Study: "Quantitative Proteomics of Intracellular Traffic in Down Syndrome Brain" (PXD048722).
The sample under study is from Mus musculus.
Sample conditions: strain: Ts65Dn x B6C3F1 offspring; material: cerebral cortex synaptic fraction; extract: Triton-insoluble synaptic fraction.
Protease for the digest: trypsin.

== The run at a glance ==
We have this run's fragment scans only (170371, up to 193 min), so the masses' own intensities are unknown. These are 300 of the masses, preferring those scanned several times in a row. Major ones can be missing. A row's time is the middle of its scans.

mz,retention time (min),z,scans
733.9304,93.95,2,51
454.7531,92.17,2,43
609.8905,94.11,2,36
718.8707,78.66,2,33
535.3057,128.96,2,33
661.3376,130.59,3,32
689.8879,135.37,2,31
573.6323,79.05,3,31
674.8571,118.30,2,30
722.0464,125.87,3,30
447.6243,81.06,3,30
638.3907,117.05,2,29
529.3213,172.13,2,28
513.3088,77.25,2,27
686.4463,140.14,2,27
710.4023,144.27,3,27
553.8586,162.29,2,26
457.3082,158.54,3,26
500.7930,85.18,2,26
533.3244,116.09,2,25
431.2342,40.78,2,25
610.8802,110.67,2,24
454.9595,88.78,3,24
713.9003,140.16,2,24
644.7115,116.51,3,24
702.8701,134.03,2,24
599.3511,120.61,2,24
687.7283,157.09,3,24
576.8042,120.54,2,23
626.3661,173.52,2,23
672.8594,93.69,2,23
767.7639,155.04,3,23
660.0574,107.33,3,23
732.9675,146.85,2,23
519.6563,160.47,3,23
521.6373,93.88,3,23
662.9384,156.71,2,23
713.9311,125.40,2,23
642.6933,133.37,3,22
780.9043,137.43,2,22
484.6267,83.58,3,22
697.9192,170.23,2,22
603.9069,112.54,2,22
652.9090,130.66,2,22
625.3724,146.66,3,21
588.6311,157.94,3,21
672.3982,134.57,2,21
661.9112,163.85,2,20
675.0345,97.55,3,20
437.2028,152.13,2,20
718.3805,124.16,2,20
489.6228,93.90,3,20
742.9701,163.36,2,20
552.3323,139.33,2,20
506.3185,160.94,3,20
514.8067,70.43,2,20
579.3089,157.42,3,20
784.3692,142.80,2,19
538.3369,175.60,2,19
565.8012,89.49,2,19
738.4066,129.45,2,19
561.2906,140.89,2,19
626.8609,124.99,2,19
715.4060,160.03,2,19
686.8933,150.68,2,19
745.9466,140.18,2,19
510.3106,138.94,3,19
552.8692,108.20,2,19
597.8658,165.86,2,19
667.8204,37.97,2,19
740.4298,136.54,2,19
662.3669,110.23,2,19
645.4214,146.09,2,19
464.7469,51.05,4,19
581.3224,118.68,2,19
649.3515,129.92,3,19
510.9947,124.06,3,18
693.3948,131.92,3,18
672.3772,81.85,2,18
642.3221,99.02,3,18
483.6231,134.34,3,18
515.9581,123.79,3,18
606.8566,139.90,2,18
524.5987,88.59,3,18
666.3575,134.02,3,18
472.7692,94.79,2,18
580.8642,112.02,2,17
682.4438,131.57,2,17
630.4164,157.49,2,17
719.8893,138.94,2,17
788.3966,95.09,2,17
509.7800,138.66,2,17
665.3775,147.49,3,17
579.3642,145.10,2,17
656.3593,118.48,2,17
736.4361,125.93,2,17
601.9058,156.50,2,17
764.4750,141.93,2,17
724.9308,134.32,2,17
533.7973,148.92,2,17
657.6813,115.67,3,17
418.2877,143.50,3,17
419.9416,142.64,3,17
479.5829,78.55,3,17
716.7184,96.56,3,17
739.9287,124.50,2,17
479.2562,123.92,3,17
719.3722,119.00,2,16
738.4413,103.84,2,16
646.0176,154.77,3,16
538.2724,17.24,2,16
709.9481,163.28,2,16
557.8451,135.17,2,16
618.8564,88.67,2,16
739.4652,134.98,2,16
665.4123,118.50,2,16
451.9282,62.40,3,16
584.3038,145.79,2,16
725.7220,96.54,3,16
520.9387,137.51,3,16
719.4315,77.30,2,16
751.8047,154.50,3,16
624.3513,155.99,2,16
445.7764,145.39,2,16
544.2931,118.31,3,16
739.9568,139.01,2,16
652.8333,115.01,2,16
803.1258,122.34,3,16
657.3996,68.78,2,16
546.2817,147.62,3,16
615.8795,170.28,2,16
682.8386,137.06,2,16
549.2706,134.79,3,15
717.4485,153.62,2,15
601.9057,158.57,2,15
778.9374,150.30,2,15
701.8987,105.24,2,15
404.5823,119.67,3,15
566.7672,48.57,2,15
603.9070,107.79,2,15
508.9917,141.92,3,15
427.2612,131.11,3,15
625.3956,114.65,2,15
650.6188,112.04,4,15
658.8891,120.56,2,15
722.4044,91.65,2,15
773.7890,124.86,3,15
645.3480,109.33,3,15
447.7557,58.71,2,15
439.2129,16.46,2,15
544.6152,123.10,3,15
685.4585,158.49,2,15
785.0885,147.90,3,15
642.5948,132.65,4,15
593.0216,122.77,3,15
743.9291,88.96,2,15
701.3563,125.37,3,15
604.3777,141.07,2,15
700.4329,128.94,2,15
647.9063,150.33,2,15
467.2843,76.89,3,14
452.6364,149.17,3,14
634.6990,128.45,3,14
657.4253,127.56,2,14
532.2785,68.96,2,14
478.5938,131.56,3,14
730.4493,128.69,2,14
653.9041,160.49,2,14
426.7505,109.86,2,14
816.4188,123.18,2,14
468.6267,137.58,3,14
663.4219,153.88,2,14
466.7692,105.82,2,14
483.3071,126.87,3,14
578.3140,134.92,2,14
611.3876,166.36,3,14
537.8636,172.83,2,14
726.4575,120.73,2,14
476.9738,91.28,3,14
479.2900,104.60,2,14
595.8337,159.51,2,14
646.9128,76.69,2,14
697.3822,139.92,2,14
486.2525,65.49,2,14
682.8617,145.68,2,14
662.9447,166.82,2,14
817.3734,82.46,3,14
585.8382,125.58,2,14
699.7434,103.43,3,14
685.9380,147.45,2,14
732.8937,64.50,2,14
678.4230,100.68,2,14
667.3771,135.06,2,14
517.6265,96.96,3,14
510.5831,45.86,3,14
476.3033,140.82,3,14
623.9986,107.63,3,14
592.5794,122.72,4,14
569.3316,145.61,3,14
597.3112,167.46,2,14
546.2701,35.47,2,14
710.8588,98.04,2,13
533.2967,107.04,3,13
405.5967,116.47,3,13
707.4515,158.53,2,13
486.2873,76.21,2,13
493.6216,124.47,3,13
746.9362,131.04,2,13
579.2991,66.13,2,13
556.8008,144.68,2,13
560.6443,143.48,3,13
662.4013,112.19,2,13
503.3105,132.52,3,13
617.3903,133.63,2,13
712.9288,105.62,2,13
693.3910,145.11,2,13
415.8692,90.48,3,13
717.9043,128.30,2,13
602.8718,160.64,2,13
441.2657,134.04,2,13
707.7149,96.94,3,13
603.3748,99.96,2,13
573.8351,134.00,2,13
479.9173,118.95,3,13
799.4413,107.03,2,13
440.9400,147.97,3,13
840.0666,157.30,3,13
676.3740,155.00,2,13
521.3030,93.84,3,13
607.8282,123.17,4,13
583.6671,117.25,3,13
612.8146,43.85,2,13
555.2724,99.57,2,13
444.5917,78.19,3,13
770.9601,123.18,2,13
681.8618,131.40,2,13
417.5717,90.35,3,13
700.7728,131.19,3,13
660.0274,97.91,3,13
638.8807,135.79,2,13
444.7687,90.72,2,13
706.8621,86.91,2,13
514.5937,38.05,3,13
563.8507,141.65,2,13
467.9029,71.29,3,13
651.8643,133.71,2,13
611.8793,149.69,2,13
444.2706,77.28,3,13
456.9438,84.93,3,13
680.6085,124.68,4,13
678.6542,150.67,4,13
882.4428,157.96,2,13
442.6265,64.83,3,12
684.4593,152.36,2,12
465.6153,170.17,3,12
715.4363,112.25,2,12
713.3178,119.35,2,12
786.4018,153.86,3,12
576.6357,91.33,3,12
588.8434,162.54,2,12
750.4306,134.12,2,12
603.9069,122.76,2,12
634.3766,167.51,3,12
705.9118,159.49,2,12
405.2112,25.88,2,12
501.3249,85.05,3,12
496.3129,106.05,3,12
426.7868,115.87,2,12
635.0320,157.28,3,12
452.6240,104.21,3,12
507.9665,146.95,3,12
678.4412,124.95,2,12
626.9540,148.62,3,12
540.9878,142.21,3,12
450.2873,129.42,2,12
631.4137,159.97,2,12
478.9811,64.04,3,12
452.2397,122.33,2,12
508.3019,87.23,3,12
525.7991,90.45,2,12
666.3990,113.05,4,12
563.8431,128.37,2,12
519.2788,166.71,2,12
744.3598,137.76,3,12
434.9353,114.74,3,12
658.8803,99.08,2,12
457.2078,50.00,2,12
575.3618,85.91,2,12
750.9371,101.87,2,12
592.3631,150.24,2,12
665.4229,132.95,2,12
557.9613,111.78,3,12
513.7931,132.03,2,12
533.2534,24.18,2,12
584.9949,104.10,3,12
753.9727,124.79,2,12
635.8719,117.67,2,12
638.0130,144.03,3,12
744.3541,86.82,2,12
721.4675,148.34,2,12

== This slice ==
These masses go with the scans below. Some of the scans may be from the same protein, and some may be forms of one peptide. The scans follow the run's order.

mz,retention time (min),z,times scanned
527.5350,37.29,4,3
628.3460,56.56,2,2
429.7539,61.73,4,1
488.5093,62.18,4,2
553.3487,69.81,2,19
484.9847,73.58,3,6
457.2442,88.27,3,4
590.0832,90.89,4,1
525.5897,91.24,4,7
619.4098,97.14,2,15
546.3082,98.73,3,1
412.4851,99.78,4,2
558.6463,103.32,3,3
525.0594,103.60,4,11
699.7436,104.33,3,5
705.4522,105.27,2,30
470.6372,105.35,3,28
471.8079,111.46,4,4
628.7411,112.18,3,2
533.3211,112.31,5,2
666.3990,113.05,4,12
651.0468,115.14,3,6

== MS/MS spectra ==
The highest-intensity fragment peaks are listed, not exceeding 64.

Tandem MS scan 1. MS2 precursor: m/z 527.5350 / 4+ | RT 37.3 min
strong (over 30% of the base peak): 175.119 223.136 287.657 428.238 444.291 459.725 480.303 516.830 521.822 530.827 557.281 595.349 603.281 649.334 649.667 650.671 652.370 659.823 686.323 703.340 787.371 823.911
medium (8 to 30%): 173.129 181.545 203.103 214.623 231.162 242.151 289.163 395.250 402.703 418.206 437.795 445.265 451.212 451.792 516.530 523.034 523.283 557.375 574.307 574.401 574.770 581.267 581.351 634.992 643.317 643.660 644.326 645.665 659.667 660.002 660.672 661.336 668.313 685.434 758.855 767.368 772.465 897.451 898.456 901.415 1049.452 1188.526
Best candidate: [TMTpro]-RLQSIGTENTEENRR
ID confidence: 0.99
What each peak is: 175.119 = y1 | 214.623 = y3-NH3^2+ | 223.136 = y3^2+ | 231.162 = b1^2+ | 242.151 = internal LQ | 287.657 = y4^2+ | 395.250 = b4^2+ | 402.703 = y6^2+ | 428.238 = y3-NH3 | 445.265 = y3 | 451.212 = y7-NH3^2+ | 451.792 = b5^2+ | 459.725 = y7^2+ | 480.303 = b6^2+ | 521.822 = b7-H2O^2+ | 523.034 = precursor-H2O^4+ | 523.283 = precursor-NH3^4+ | 530.827 = b7^2+ | 557.281 = y4-NH3 | 557.375 = b2-NH3 | 574.307 = y4 | 574.401 = b2 | 574.770 = y9^2+ | 595.349 = b8^2+ | 603.281 = y10^2+ | 652.370 = b9^2+ | 659.823 = y11^2+ | 685.434 = b3-NH3 | 686.323 = y5-NH3 | 758.855 = y13-NH3^2+ | 767.368 = y13^2+ | 772.465 = b4-NH3 | 787.371 = y6-NH3 | 823.911 = y14^2+ | 901.415 = y7-NH3 | 1188.526 = y10-NH3

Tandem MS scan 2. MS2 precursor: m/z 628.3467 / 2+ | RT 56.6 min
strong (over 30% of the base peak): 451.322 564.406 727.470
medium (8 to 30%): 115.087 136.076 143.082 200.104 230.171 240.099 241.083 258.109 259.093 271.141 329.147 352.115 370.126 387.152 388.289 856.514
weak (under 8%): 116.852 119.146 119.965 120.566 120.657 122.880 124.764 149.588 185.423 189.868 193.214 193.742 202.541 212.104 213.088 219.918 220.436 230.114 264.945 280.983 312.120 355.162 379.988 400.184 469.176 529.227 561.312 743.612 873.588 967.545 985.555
Best candidate: AAQEEYIK[TMTpro]
ID confidence: 0.99
What each peak is: 115.087 = a2 | 136.076 = Imm-Y | 143.082 = b2 | 200.104 = internal AQ | 230.114 = internal QE-CO | 240.099 = internal QE-H2O | 241.083 = internal EE-H2O | 258.109 = internal QE | 259.093 = internal EE | 271.141 = b3 | 329.147 = internal AQE | 387.152 = internal QEE | 400.184 = b4 | 451.322 = y1 | 529.227 = b5 | 564.406 = y2 | 727.470 = y3 | 856.514 = y4 | 967.545 = y5-H2O | 985.555 = y5

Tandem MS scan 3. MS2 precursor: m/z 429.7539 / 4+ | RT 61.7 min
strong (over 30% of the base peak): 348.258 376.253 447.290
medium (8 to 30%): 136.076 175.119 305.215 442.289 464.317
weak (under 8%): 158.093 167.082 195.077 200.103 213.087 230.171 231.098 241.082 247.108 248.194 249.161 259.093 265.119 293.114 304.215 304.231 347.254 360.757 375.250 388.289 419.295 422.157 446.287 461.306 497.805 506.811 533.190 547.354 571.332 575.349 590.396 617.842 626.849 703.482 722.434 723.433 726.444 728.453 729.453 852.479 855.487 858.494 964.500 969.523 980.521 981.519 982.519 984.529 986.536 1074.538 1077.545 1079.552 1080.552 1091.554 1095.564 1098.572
Best candidate: [TMTpro]-AAQEEYIK[TMTpro]R
ID confidence: 0.99
What each peak is: 136.076 = Imm-Y | 158.093 = y1-NH3 | 175.119 = y1 | 200.103 = internal AQ | 231.098 = internal EE-CO | 241.082 = internal EE-H2O | 259.093 = internal EE | 265.119 = internal EY-CO | 293.114 = internal EY | 304.215 = y2^2+ | 305.215 = cleaved tag | 348.258 = a1 | 360.757 = y3^2+ | 376.253 = b1 | 419.295 = a2 | 422.157 = internal EEY | 442.289 = y4^2+ | 447.290 = b2 | 497.805 = y5-H2O^2+ | 506.811 = y5^2+ | 547.354 = a3 | 571.332 = y6^2+ | 575.349 = b3 | 590.396 = y2-NH3 | 626.849 = y7-NH3^2+ | 703.482 = y3-NH3

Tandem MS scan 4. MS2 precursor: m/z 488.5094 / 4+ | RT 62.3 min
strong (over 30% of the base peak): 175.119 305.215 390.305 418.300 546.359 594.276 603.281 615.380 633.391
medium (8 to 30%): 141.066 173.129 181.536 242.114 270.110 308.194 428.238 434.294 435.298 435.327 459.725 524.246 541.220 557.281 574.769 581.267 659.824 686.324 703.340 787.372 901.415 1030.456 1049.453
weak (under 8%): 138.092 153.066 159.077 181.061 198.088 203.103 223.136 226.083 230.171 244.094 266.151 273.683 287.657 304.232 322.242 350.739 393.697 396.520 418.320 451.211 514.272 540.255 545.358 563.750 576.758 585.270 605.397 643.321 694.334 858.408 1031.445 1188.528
Compared with scan 1, the neutral mass is about 156.10 Da lighter. Shared peaks include that scan's y1, y3^2+, y4^2+, y7^2+, y9^2+, y10^2+ and y11^2+. Moved by the same mass: that scan's b2 to 418.300 (b1 here).
Best candidate: [TMTpro]-LQSIGTENTEENRR
ID confidence: 0.99
What each peak is: 141.066 = internal GT-H2O | 159.077 = internal GT | 175.119 = y1 | 223.136 = y3^2+ | 226.083 = internal EN-H2O | 244.094 = internal EN | 287.657 = y4^2+ | 305.215 = cleaved tag | 390.305 = a1 | 393.697 = y6-H2O^2+ | 418.300 = b1 | 428.238 = y3-NH3 | 451.211 = y7-NH3^2+ | 459.725 = y7^2+ | 524.246 = y8^2+ | 546.359 = b2 | 557.281 = y4-NH3 | 574.769 = y9^2+ | 594.276 = y10-H2O^2+ | 603.281 = y10^2+ | 605.397 = a3 | 615.380 = b3-H2O | 633.391 = b3 | 659.824 = y11^2+ | 686.324 = y5-NH3 | 694.334 = y12-H2O^2+ | 787.372 = y6-NH3 | 901.415 = y7-NH3 | 1030.456 = y8-NH3 | 1188.528 = y10-NH3

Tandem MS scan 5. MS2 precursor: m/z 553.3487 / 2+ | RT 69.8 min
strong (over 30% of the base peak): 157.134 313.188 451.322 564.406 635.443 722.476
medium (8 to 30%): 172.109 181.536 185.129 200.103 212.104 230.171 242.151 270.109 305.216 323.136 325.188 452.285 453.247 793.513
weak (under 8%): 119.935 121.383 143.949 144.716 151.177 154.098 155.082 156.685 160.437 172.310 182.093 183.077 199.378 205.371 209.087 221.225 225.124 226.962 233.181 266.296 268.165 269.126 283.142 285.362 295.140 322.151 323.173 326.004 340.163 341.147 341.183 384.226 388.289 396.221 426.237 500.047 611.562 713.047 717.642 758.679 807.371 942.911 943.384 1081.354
Best candidate: ALQASALK[TMTpro]
ID confidence: 0.99
What each peak is: 157.134 = a2 | 172.109 = internal QA-CO | 185.129 = b2 | 200.103 = internal QA | 242.151 = internal LQ | 305.216 = cleaved tag | 313.188 = b3 | 384.226 = b4 | 451.322 = y1 | 452.285 = y6-H2O^2+ | 453.247 = b5-H2O | 564.406 = y2 | 635.443 = y3 | 722.476 = y4 | 793.513 = y5

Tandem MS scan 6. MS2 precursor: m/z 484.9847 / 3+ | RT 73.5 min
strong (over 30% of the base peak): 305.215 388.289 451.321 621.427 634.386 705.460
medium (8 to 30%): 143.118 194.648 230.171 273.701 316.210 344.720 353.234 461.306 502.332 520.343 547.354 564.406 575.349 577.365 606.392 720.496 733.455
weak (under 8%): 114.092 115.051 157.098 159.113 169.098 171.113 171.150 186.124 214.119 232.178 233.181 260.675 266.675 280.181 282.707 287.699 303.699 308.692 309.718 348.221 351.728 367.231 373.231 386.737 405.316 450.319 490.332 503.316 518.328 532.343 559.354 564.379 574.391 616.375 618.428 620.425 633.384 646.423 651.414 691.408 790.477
Best candidate: SK[TMTpro]GGVVGIK[TMTpro]
ID confidence: 0.99
What each peak is: 115.051 = internal GG | 143.118 = internal GI-CO | 157.098 = internal GV | 171.113 = internal GI | 214.119 = internal GGV | 260.675 = b2^2+ | 280.181 = b3-H2O^2+ | 282.707 = y2^2+ | 305.215 = cleaved tag | 308.692 = b4-H2O^2+ | 367.231 = b5^2+ | 451.321 = y1 | 490.332 = internal K[TMTpro]G | 502.332 = b2-H2O | 503.316 = b2-NH3 | 520.343 = b2 | 547.354 = internal K[TMTpro]GG | 559.354 = b3-H2O | 564.406 = y2 | 577.365 = b3 | 606.392 = a4 | 616.375 = b4-H2O | 621.427 = y3 | 634.386 = b4 | 646.423 = internal K[TMTpro]GGV | 705.460 = a5 | 720.496 = y4 | 733.455 = b5

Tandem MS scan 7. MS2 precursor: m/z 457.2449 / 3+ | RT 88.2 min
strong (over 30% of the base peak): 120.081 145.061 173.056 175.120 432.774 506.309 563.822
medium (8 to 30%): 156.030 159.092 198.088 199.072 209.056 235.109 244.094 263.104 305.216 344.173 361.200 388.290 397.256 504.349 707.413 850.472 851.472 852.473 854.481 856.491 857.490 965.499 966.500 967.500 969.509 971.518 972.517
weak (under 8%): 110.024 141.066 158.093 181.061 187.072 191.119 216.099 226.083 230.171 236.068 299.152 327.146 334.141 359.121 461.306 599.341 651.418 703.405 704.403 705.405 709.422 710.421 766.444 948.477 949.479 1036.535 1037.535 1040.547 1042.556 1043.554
Best candidate: DGADFAK[TMTpro]WR
ID confidence: 0.99
What each peak is: 120.081 = Imm-F | 145.061 = a2 | 158.093 = y1-NH3 | 159.092 = Imm-W | 173.056 = b2 | 175.120 = y1 | 187.072 = internal AD | 216.099 = a3 | 226.083 = b3-H2O | 235.109 = internal DF-CO | 244.094 = b3 | 263.104 = internal DF | 305.216 = cleaved tag | 334.141 = internal ADF | 344.173 = y2-NH3 | 359.121 = b4 | 361.200 = y2 | 397.256 = y3^2+ | 432.774 = y4^2+ | 504.349 = internal AK[TMTpro] | 506.309 = y5^2+ | 563.822 = y6^2+ | 599.341 = y7^2+ | 651.418 = internal FAK[TMTpro] | 766.444 = internal DFAK[TMTpro]

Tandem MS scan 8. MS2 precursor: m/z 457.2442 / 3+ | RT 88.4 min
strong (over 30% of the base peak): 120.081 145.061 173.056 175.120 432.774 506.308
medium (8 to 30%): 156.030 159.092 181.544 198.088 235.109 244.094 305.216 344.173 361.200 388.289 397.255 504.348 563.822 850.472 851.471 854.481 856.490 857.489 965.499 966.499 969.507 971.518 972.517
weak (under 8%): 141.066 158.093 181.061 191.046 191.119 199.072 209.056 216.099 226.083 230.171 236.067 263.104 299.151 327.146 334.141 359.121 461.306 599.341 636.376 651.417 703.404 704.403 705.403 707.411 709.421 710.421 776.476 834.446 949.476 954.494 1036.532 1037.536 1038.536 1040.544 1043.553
Same precursor as scan 7 and at about the same time. The peaks in common include scan 7's b4, y1, y2, y3^2+, y4^2+, y5^2+, y6^2+ and y7^2+.
Best candidate: DGADFAK[TMTpro]WR
ID confidence: 0.99
What each peak is: 120.081 = Imm-F | 145.061 = a2 | 158.093 = y1-NH3 | 159.092 = Imm-W | 173.056 = b2 | 175.120 = y1 | 216.099 = a3 | 226.083 = b3-H2O | 235.109 = internal DF-CO | 244.094 = b3 | 263.104 = internal DF | 305.216 = cleaved tag | 334.141 = internal ADF | 344.173 = y2-NH3 | 359.121 = b4 | 361.200 = y2 | 397.255 = y3^2+ | 432.774 = y4^2+ | 504.348 = internal AK[TMTpro] | 506.308 = y5^2+ | 563.822 = y6^2+ | 599.341 = y7^2+ | 651.417 = internal FAK[TMTpro] | 776.476 = y3-NH3

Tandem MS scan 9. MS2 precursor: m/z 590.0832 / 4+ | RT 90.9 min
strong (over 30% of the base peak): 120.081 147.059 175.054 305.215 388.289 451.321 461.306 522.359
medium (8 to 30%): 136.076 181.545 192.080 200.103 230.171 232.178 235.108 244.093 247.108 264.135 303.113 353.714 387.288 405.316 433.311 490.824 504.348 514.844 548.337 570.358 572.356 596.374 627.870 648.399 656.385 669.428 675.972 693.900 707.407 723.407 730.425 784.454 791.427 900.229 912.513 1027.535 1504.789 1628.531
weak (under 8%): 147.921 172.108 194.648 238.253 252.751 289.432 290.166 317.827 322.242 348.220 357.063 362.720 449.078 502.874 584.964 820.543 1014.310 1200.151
Best candidate: CAQYK[TMTpro]K[TMTpro]DGADFAK[TMTpro]
ID confidence: 0.99
What each peak is: 120.081 = Imm-F | 136.076 = Imm-Y | 147.059 = a2 | 175.054 = b2 | 244.093 = internal DGA | 303.113 = b3 | 305.215 = cleaved tag | 433.311 = y1-H2O | 451.321 = y1 | 504.348 = y2-H2O | 522.359 = y2 | 669.428 = y3 | 723.407 = b7^2+ | 730.425 = y8^2+ | 784.454 = y4 | 912.513 = y6 | 1027.535 = y7

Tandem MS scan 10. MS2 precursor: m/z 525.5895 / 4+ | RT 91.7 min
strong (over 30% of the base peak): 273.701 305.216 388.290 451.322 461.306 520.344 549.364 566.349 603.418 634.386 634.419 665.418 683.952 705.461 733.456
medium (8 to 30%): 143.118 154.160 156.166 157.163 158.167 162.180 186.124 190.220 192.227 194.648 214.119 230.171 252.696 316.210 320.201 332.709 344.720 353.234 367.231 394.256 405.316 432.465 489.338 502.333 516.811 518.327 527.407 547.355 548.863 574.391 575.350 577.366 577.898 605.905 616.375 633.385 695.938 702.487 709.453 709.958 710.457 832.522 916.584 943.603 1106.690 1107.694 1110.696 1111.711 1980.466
Relative to scan 6, the neutral mass is about 646.40 Da heavier. Shared peaks include scan 6's b2, b3, b4, b5, b5^2+ and y1. Moved by the same mass, divided by the ion's charge: scan 6's y2^2+ to 605.905 (y5^2+ here).
Best candidate: SK[TMTpro]GGVVGIK[TMTpro]VDK[TMTpro]
ID confidence: 0.99
What each peak is: 214.119 = internal GGV | 305.216 = cleaved tag | 367.231 = b5^2+ | 451.322 = y1 | 502.333 = b2-H2O | 520.344 = b2 | 547.355 = internal K[TMTpro]GG | 549.364 = y4^2+ | 566.349 = y2 | 577.366 = b3 | 603.418 = internal GIK[TMTpro] | 605.905 = y5^2+ | 616.375 = b4-H2O | 634.386 = b4 | 634.419 = y6^2+ | 665.418 = y3 | 683.952 = y7^2+ | 702.487 = internal VGIK[TMTpro] | 705.461 = a5 | 709.453 = b9-NH3^2+ | 709.958 = b9-NH3^2+ M+1 | 710.457 = b9-NH3^2+ M+2 | 733.456 = b5 | 832.522 = b6

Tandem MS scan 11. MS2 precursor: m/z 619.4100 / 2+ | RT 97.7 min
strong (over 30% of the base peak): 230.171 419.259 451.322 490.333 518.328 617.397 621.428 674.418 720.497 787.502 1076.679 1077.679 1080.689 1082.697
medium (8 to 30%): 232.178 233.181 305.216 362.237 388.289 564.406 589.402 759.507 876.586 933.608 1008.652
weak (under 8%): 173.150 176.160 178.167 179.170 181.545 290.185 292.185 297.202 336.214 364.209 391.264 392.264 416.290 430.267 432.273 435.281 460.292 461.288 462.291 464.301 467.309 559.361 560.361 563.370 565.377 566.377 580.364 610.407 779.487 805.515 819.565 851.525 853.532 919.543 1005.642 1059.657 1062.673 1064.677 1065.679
Relative to scan 6, this peptide measures about 215.13 Da lighter. Shared peaks include scan 6's y1, y2, y3 and y4. Moved by the same mass: scan 6's b3 to 362.237 (b1 here), b4 to 419.259 (b2 here), b5 to 518.328 (b3 here).
Best candidate: [TMTpro]-GGVVGIK[TMTpro]
ID confidence: 0.99
What each peak is: 305.216 = cleaved tag | 362.237 = b1 | 391.264 = a2 | 419.259 = b2 | 451.322 = y1 | 490.333 = a3 | 518.328 = b3 | 564.406 = y2 | 589.402 = a4 | 610.407 = precursor-H2O^2+ | 617.397 = b4 | 621.428 = y3 | 674.418 = b5 | 720.497 = y4 | 759.507 = a6 | 787.502 = b6 | 819.565 = y5 | 876.586 = y6

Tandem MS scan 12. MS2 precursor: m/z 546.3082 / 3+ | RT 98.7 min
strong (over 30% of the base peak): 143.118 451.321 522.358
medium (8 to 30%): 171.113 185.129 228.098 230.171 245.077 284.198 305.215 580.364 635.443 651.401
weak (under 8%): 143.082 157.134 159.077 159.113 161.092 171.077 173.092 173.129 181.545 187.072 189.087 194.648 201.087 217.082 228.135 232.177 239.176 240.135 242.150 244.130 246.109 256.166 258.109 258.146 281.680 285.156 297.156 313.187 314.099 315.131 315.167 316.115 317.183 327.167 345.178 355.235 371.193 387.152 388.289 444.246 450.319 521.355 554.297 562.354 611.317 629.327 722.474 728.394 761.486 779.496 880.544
Best candidate: GILAADESTGSIAK[TMTpro]
ID confidence: 0.99
What each peak is: 143.082 = internal AA | 143.118 = a2 | 157.134 = internal LA-CO | 159.077 = internal TG | 161.092 = internal ST-CO | 171.077 = internal ST-H2O | 171.113 = b2 | 185.129 = internal LA | 187.072 = internal AD | 189.087 = internal ST | 217.082 = internal ES | 228.098 = internal STG-H2O | 240.135 = internal GSI-H2O | 245.077 = internal DE | 246.109 = internal STG | 256.166 = internal LAA | 258.109 = internal AAD | 258.146 = internal GSI | 284.198 = b3 | 305.215 = cleaved tag | 316.115 = internal ADE | 355.235 = b4 | 371.193 = internal LAAD | 387.152 = internal AADE | 451.321 = y1 | 522.358 = y2 | 635.443 = y3 | 722.474 = y4 | 761.486 = y5-H2O | 779.496 = y5 | 880.544 = y6

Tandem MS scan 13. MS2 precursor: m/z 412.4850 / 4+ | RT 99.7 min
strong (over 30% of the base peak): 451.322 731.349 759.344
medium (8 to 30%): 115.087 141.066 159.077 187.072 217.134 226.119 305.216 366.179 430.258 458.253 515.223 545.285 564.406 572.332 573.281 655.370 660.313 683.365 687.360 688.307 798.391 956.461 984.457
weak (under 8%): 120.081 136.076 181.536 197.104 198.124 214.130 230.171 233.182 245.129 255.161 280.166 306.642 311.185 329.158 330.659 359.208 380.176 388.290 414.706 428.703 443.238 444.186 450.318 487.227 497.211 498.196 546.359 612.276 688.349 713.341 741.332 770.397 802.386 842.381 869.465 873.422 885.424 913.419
Best candidate: ADDGRPFPQVIK[TMTpro]
ID confidence: 0.99
What each peak is: 120.081 = Imm-F | 159.077 = a2 | 187.072 = b2 | 305.216 = cleaved tag | 306.642 = b6^2+ | 311.185 = internal GRP | 329.158 = internal DGR | 380.176 = b7^2+ | 428.703 = b8^2+ | 444.186 = internal DDGR | 451.322 = y1 | 458.253 = internal GRPF | 487.227 = a5 | 497.211 = b5-H2O | 498.196 = b5-NH3 | 515.223 = b5 | 564.406 = y2 | 612.276 = b6 | 731.349 = a7 | 741.332 = b7-H2O | 759.344 = b7 | 956.461 = a9 | 984.457 = b9

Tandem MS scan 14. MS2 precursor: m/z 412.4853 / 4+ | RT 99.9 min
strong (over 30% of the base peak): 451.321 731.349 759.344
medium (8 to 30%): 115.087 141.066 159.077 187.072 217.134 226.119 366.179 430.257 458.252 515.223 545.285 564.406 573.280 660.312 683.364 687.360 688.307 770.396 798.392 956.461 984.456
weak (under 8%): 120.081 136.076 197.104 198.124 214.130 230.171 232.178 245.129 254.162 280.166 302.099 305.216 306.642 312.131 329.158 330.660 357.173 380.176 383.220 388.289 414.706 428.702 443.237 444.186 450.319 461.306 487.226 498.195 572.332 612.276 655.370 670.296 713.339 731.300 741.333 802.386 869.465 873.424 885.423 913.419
The same precursor as scan 13 and at about the same time. Shared peaks include that scan's b6, b6^2+, b7, b7^2+, b8^2+, b9, y1 and y2.
Best candidate: ADDGRPFPQVIK[TMTpro]
ID confidence: 0.99
What each peak is: 120.081 = Imm-F | 159.077 = a2 | 187.072 = b2 | 302.099 = b3 | 305.216 = cleaved tag | 306.642 = b6^2+ | 329.158 = internal DGR | 380.176 = b7^2+ | 428.702 = b8^2+ | 444.186 = internal DDGR | 451.321 = y1 | 458.252 = internal GRPF | 487.226 = a5 | 498.195 = b5-NH3 | 515.223 = b5 | 564.406 = y2 | 612.276 = b6 | 731.349 = a7 | 741.333 = b7-H2O | 759.344 = b7 | 956.461 = a9 | 984.456 = b9

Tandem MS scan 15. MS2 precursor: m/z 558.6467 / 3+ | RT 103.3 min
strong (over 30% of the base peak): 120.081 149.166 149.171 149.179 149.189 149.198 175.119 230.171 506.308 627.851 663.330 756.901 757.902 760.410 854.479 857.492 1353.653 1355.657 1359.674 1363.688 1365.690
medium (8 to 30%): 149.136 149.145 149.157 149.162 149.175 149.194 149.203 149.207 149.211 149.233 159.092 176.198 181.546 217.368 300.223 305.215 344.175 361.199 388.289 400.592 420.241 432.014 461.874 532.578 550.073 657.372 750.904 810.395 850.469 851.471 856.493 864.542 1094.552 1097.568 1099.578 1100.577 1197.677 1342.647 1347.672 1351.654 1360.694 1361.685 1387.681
Relative to scan 7, the neutral mass is about 304.21 Da heavier. Shared peaks include scan 7's y1, y2 and y5^2+. Shifted by that mass: scan 7's b4 to 663.330.
Best candidate: [TMTpro]-DGADFAK[TMTpro]WR
ID confidence: 0.99
What each peak is: 120.081 = Imm-F | 159.092 = Imm-W | 175.119 = y1 | 305.215 = cleaved tag | 344.175 = y2-NH3 | 361.199 = y2 | 420.241 = b1 | 506.308 = y5^2+ | 627.851 = y8^2+ | 657.372 = b7^2+ | 663.330 = b4 | 810.395 = b5 | 864.542 = y4 | 1197.677 = y7

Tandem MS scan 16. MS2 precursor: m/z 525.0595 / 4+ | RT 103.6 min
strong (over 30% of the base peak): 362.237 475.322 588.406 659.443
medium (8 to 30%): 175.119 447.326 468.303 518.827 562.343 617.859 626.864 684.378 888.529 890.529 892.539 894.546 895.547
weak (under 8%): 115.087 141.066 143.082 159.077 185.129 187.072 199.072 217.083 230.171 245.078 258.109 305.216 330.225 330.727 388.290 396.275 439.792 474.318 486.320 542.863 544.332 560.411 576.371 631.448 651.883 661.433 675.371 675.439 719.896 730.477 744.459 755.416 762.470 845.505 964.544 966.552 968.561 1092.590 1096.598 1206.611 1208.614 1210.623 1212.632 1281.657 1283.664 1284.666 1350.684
Best candidate: [TMTpro]-GILAADESTGSIAK[TMTpro]R
ID confidence: 0.99
What each peak is: 115.087 = internal AA-CO | 141.066 = internal TG-H2O | 143.082 = internal AA | 159.077 = internal TG | 175.119 = y1 | 185.129 = internal LA | 187.072 = internal AD | 199.072 = internal ES-H2O | 217.083 = internal ES | 245.078 = internal DE | 258.109 = internal AAD | 305.216 = cleaved tag | 362.237 = b1 | 396.275 = y4^2+ | 439.792 = y5^2+ | 447.326 = a2 | 468.303 = y6^2+ | 475.322 = b2 | 518.827 = y7^2+ | 560.411 = a3 | 562.343 = y8^2+ | 588.406 = b3 | 617.859 = y9-H2O^2+ | 626.864 = y9^2+ | 631.448 = a4 | 659.443 = b4 | 661.433 = y3-NH3 | 675.371 = y10-H2O^2+ | 684.378 = y10^2+ | 719.896 = y11^2+ | 730.477 = b5 | 755.416 = y12^2+ | 845.505 = b6

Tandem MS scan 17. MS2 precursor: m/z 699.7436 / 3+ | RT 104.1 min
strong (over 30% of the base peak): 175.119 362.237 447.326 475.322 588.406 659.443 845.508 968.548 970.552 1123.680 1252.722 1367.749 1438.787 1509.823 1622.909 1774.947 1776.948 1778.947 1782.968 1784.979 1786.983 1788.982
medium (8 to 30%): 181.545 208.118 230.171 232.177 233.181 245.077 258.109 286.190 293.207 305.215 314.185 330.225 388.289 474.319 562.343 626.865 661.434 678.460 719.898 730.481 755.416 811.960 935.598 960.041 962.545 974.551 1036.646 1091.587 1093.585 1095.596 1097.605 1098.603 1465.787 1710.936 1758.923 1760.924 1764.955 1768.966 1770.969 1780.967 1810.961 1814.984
Same neutral mass as scan 16, at another charge. Shared peaks include scan 16's b4, b5, b6, y1, y8^2+, y9^2+, y11^2+ and y12^2+.
Best candidate: [TMTpro]-GILAADESTGSIAK[TMTpro]R
ID confidence: 0.99
What each peak is: 175.119 = y1 | 245.077 = internal DE | 258.109 = internal AAD | 305.215 = cleaved tag | 362.237 = b1 | 447.326 = a2 | 475.322 = b2 | 562.343 = y8^2+ | 588.406 = b3 | 626.865 = y9^2+ | 659.443 = b4 | 661.434 = y3-NH3 | 678.460 = y3 | 719.898 = y11^2+ | 730.481 = b5 | 755.416 = y12^2+ | 811.960 = y13^2+ | 845.508 = b6 | 935.598 = y6 | 974.551 = b7 | 1036.646 = y7 | 1123.680 = y8 | 1252.722 = y9 | 1367.749 = y10 | 1438.787 = y11 | 1509.823 = y12 | 1622.909 = y13

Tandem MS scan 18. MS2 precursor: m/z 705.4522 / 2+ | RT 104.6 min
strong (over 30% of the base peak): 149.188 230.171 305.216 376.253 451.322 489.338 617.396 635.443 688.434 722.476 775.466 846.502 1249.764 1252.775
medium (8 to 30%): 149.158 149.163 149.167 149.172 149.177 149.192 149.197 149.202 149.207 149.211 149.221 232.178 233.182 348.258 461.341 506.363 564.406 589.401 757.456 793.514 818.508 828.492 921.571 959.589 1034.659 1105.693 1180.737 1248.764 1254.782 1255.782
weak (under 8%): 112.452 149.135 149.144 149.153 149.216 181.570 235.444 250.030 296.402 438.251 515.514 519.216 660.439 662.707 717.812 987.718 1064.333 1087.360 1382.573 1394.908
Relative to scan 5, this peptide measures about 304.21 Da heavier. The peaks in common include scan 5's y1, y2, y3, y4 and y5. Shifted by that mass: scan 5's b2 to 489.338, b3 to 617.396, b4 to 688.434.
Best candidate: [TMTpro]-ALQASALK[TMTpro]
ID confidence: 0.99
What each peak is: 305.216 = cleaved tag | 348.258 = a1 | 376.253 = b1 | 451.322 = y1 | 461.341 = a2 | 489.338 = b2 | 564.406 = y2 | 589.401 = a3 | 617.396 = b3 | 635.443 = y3 | 660.439 = a4 | 688.434 = b4 | 722.476 = y4 | 757.456 = b5-H2O | 775.466 = b5 | 793.514 = y5 | 818.508 = a6 | 828.492 = b6-H2O | 846.502 = b6 | 921.571 = y6 | 959.589 = b7 | 1034.659 = y7

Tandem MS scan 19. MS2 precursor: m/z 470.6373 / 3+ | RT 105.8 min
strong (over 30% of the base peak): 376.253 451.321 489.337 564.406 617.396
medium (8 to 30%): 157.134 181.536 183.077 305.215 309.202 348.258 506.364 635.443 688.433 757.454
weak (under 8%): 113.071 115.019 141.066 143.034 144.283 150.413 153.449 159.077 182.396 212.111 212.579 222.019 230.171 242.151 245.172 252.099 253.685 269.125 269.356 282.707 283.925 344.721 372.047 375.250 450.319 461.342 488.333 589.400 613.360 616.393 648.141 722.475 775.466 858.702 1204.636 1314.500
The same neutral mass as scan 18, in a different charge state. Shared peaks include scan 18's b2, b3, b4, b5, y1, y2, y3 and y4.
Best candidate: [TMTpro]-ALQASALK[TMTpro]
ID confidence: 0.99
What each peak is: 141.066 = internal AS-H2O | 159.077 = internal AS | 242.151 = internal LQ | 282.707 = y2^2+ | 305.215 = cleaved tag | 348.258 = a1 | 376.253 = b1 | 451.321 = y1 | 461.342 = a2 | 489.337 = b2 | 564.406 = y2 | 589.400 = a3 | 617.396 = b3 | 635.443 = y3 | 688.433 = b4 | 722.475 = y4 | 757.454 = b5-H2O | 775.466 = b5

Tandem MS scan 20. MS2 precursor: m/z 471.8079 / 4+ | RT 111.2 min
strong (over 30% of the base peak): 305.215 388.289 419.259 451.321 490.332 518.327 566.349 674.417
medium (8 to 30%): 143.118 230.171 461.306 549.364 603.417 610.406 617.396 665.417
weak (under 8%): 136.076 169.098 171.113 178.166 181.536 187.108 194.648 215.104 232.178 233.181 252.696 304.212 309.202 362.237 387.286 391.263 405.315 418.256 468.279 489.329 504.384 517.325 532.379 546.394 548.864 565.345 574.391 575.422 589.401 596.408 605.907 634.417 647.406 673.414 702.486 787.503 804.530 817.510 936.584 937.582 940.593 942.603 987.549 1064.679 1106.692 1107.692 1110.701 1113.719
Compared with scan 10, the neutral mass is about 215.13 Da lighter. Shared peaks include that scan's y1, y2, y3, y4^2+, y5^2+ and y6^2+. Shifted by that mass: scan 10's b3 to 362.237 (b1 here), b4 to 419.259 (b2 here), b5 to 518.327 (b3 here), b6 to 617.396 (b4 here).
Best candidate: [TMTpro]-GGVVGIK[TMTpro]VDK[TMTpro]
ID confidence: 0.99
What each peak is: 143.118 = internal GI-CO | 171.113 = internal GI | 187.108 = internal VD-CO | 215.104 = internal VD | 305.215 = cleaved tag | 362.237 = b1 | 391.263 = a2 | 419.259 = b2 | 451.321 = y1 | 489.329 = y8^3+ | 490.332 = a3 | 504.384 = internal K[TMTpro]V-CO | 518.327 = b3 | 532.379 = internal K[TMTpro]V | 546.394 = internal IK[TMTpro] | 549.364 = y4^2+ | 566.349 = y2 | 589.401 = a4 | 603.417 = internal GIK[TMTpro] | 605.907 = y5^2+ | 610.406 = b7^2+ | 617.396 = b4 | 634.417 = y6^2+ | 647.406 = y3-H2O | 665.417 = y3 | 674.417 = b5 | 702.486 = internal VGIK[TMTpro] | 787.503 = b6

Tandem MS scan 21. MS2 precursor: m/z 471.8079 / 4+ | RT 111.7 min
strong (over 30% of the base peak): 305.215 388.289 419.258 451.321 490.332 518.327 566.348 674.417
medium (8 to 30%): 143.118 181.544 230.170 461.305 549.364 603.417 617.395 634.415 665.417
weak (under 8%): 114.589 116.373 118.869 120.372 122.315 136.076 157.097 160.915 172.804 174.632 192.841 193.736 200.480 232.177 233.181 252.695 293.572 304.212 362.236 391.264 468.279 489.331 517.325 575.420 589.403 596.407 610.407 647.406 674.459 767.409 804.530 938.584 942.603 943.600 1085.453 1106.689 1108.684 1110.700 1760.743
Same precursor as scan 20 and at about the same time. The peaks in common include scan 20's b5, b7^2+, y1, y2, y3, y4^2+, y6^2+ and y8^3+.
Best candidate: [TMTpro]-GGVVGIK[TMTpro]VDK[TMTpro]
ID confidence: 0.99
What each peak is: 157.097 = internal GV | 305.215 = cleaved tag | 362.236 = b1 | 391.264 = a2 | 419.258 = b2 | 451.321 = y1 | 489.331 = y8^3+ | 490.332 = a3 | 518.327 = b3 | 549.364 = y4^2+ | 566.348 = y2 | 589.403 = a4 | 603.417 = internal GIK[TMTpro] | 610.407 = b7^2+ | 617.395 = b4 | 634.415 = y6^2+ | 647.406 = y3-H2O | 665.417 = y3 | 674.417 = b5

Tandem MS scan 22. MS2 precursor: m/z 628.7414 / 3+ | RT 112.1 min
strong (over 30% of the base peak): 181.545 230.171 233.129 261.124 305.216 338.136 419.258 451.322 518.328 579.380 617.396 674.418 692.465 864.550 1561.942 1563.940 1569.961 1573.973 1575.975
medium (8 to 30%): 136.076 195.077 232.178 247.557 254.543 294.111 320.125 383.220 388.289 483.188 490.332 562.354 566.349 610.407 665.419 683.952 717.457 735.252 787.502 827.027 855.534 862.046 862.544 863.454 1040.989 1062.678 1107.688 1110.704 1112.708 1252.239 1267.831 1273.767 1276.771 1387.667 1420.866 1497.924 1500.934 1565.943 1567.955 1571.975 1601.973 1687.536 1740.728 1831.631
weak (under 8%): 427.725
The same neutral mass as scan 20, in a different charge state. Shared peaks include that scan's b3, b4, b5, b6, b7^2+, y1, y2 and y3.
Best candidate: [TMTpro]-GGVVGIK[TMTpro]VDK[TMTpro]
ID confidence: 0.99
What each peak is: 305.216 = cleaved tag | 419.258 = b2 | 451.322 = y1 | 490.332 = a3 | 518.328 = b3 | 566.349 = y2 | 610.407 = b7^2+ | 617.396 = b4 | 665.419 = y3 | 674.418 = b5 | 683.952 = y7^2+ | 717.457 = b9^2+ | 787.502 = b6 | 1267.831 = y6

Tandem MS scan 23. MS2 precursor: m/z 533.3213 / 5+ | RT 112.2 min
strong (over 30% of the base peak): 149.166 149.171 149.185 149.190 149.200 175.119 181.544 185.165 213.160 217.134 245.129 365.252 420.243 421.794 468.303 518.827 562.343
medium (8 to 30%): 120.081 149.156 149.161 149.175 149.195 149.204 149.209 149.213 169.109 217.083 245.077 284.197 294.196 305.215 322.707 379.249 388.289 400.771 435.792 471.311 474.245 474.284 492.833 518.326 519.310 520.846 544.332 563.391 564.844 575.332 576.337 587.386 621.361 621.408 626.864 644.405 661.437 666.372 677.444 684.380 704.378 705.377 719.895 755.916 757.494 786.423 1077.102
Relative to scan 17, the neutral mass is about 565.36 Da heavier. The peaks in common include scan 17's y1, y8^2+, y9^2+ and y11^2+.
Best candidate: IVAPGK[TMTpro]GILAADESTGSIAK[TMTpro]R
ID confidence: 0.99
What each peak is: 175.119 = y1 | 185.165 = a2 | 213.160 = b2 | 284.197 = b3 | 305.215 = cleaved tag | 435.792 = b6^2+ | 468.303 = y6^2+ | 518.827 = y7^2+ | 520.846 = b8^2+ | 562.343 = y8^2+ | 587.386 = internal PGK[TMTpro] | 626.864 = y9^2+ | 644.405 = internal PGK[TMTpro]G | 661.437 = y3-NH3 | 684.380 = y10^2+ | 719.895 = y11^2+ | 757.494 = internal PGK[TMTpro]GI

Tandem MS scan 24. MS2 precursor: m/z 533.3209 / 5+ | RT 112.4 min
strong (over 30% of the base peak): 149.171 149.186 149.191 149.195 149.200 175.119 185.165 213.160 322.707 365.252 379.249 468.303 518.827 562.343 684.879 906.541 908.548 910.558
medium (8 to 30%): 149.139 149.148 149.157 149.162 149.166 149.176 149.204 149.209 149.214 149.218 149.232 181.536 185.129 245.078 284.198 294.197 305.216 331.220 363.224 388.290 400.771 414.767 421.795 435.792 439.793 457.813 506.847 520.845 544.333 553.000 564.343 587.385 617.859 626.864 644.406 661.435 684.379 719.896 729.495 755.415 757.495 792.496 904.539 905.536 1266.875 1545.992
The same precursor as scan 23 and at about the same time. Recurring here: that scan's b8^2+, y1, y6^2+, y7^2+, y8^2+, y9^2+, y10^2+ and y11^2+.
Best candidate: IVAPGK[TMTpro]GILAADESTGSIAK[TMTpro]R
ID confidence: 0.99
What each peak is: 175.119 = y1 | 185.165 = a2 | 213.160 = b2 | 284.198 = b3 | 305.216 = cleaved tag | 331.220 = y3-NH3^2+ | 435.792 = b6^2+ | 439.793 = y5^2+ | 468.303 = y6^2+ | 518.827 = y7^2+ | 520.845 = b8^2+ | 562.343 = y8^2+ | 587.385 = internal PGK[TMTpro] | 617.859 = y9-H2O^2+ | 626.864 = y9^2+ | 644.406 = internal PGK[TMTpro]G | 661.435 = y3-NH3 | 684.379 = y10^2+ | 684.879 = y10^2+ M+1 | 719.896 = y11^2+ | 755.415 = y12^2+ | 757.495 = internal PGK[TMTpro]GI

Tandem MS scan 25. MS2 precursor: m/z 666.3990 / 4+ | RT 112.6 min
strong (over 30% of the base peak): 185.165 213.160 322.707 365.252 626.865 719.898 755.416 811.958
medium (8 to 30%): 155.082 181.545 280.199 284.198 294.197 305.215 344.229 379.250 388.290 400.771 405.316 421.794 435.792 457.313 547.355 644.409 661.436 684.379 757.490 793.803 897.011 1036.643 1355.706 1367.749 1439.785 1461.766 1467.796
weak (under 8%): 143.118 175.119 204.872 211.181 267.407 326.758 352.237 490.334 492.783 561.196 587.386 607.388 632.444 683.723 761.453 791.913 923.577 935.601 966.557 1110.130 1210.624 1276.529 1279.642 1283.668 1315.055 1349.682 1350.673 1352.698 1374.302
The same neutral mass as scan 24, in a different charge state and at about the same time. Shared peaks include scan 24's b2, b3, b6^2+, y1, y9^2+, y10^2+, y11^2+ and y12^2+.
Best candidate: IVAPGK[TMTpro]GILAADESTGSIAK[TMTpro]R
ID confidence: 0.99
What each peak is: 155.082 = internal PG | 175.119 = y1 | 185.165 = a2 | 213.160 = b2 | 284.198 = b3 | 305.215 = cleaved tag | 435.792 = b6^2+ | 490.334 = internal GK[TMTpro] | 547.355 = internal GK[TMTpro]G | 587.386 = internal PGK[TMTpro] | 626.865 = y9^2+ | 644.409 = internal PGK[TMTpro]G | 661.436 = y3-NH3 | 684.379 = y10^2+ | 719.898 = y11^2+ | 755.416 = y12^2+ | 757.490 = internal PGK[TMTpro]GI | 761.453 = y17^3+ | 793.803 = y18^3+ | 811.958 = y13^2+ | 897.011 = y15^2+ | 935.601 = y6 | 1036.643 = y7 | 1367.749 = y10

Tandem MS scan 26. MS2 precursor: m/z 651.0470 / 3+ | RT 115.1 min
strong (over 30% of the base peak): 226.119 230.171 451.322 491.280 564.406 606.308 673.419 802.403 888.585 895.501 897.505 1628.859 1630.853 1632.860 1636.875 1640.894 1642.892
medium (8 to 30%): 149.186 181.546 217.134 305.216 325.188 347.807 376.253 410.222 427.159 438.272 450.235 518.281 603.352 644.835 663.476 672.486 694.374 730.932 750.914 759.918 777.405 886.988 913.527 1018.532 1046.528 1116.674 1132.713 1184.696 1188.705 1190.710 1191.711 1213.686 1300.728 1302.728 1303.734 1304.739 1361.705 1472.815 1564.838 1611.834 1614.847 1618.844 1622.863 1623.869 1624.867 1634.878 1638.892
Relative to scan 14, the neutral mass is about 304.21 Da heavier. Recurring here: scan 14's y1 and y2. Shifted by that mass: that scan's b2 to 491.280, b3 to 606.308.
Best candidate: [TMTpro]-ADDGRPFPQVIK[TMTpro]
ID confidence: 0.99
What each peak is: 305.216 = cleaved tag | 325.188 = internal PQV | 376.253 = b1 | 410.222 = b5^2+ | 438.272 = internal PQVI | 450.235 = b6-NH3^2+ | 451.322 = y1 | 491.280 = b2 | 564.406 = y2 | 606.308 = b3 | 644.835 = b9^2+ | 663.476 = y3 | 673.419 = y9^2+ | 694.374 = b10^2+ | 730.932 = y10^2+ | 750.914 = b11^2+ | 802.403 = b5-NH3 | 888.585 = y5 | 1046.528 = b7-NH3 | 1132.713 = y7

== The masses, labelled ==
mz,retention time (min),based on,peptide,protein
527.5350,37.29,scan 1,[TMTpro]-RLQSIGTENTEENRR,Aldoa
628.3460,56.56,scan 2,AAQEEYIK[TMTpro],Aldoa
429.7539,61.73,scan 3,[TMTpro]-AAQEEYIK[TMTpro]R,Aldoa
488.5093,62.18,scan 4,[TMTpro]-LQSIGTENTEENRR,Aldoa
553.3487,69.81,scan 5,ALQASALK[TMTpro],Aldoa
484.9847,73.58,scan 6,SK[TMTpro]GGVVGIK[TMTpro],Aldoa
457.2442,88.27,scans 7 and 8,DGADFAK[TMTpro]WR,Aldoa (or a close relative)
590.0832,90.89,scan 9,CAQYK[TMTpro]K[TMTpro]DGADFAK[TMTpro],Aldoa (or a close relative)
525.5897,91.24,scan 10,SK[TMTpro]GGVVGIK[TMTpro]VDK[TMTpro],Aldoa
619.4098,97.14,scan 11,[TMTpro]-GGVVGIK[TMTpro],Aldoa
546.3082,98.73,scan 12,GILAADESTGSIAK[TMTpro],Aldoa
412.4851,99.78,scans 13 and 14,ADDGRPFPQVIK[TMTpro],Aldoa
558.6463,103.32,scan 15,[TMTpro]-DGADFAK[TMTpro]WR,Aldoa (or a close relative)
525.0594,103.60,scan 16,[TMTpro]-GILAADESTGSIAK[TMTpro]R,Aldoa
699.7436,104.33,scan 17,[TMTpro]-GILAADESTGSIAK[TMTpro]R,Aldoa
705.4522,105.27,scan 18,[TMTpro]-ALQASALK[TMTpro],Aldoa
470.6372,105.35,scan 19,[TMTpro]-ALQASALK[TMTpro],Aldoa
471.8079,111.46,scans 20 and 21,[TMTpro]-GGVVGIK[TMTpro]VDK[TMTpro],Aldoa
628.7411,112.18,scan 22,[TMTpro]-GGVVGIK[TMTpro]VDK[TMTpro],Aldoa
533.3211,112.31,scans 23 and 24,IVAPGK[TMTpro]GILAADESTGSIAK[TMTpro]R,Aldoa
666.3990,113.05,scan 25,IVAPGK[TMTpro]GILAADESTGSIAK[TMTpro]R,Aldoa
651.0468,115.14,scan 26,[TMTpro]-ADDGRPFPQVIK[TMTpro],Aldoa

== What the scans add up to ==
- Scans 1, 2, 3, 4, 5, 6, 7, 8, 9, 10, 11, 12, 13, 14, 15, 16, 17, 18, 19, 20, 21, 22, 23, 24, 25 and 26: 15 peptides of Fructose-bisphosphate aldolase A (Aldoa, P05064). These scans cover residues 23-57, 88-111, 135-149, 305-312 and 323-331 of its 364 residues. 2 of the peptides could also come from a close relative.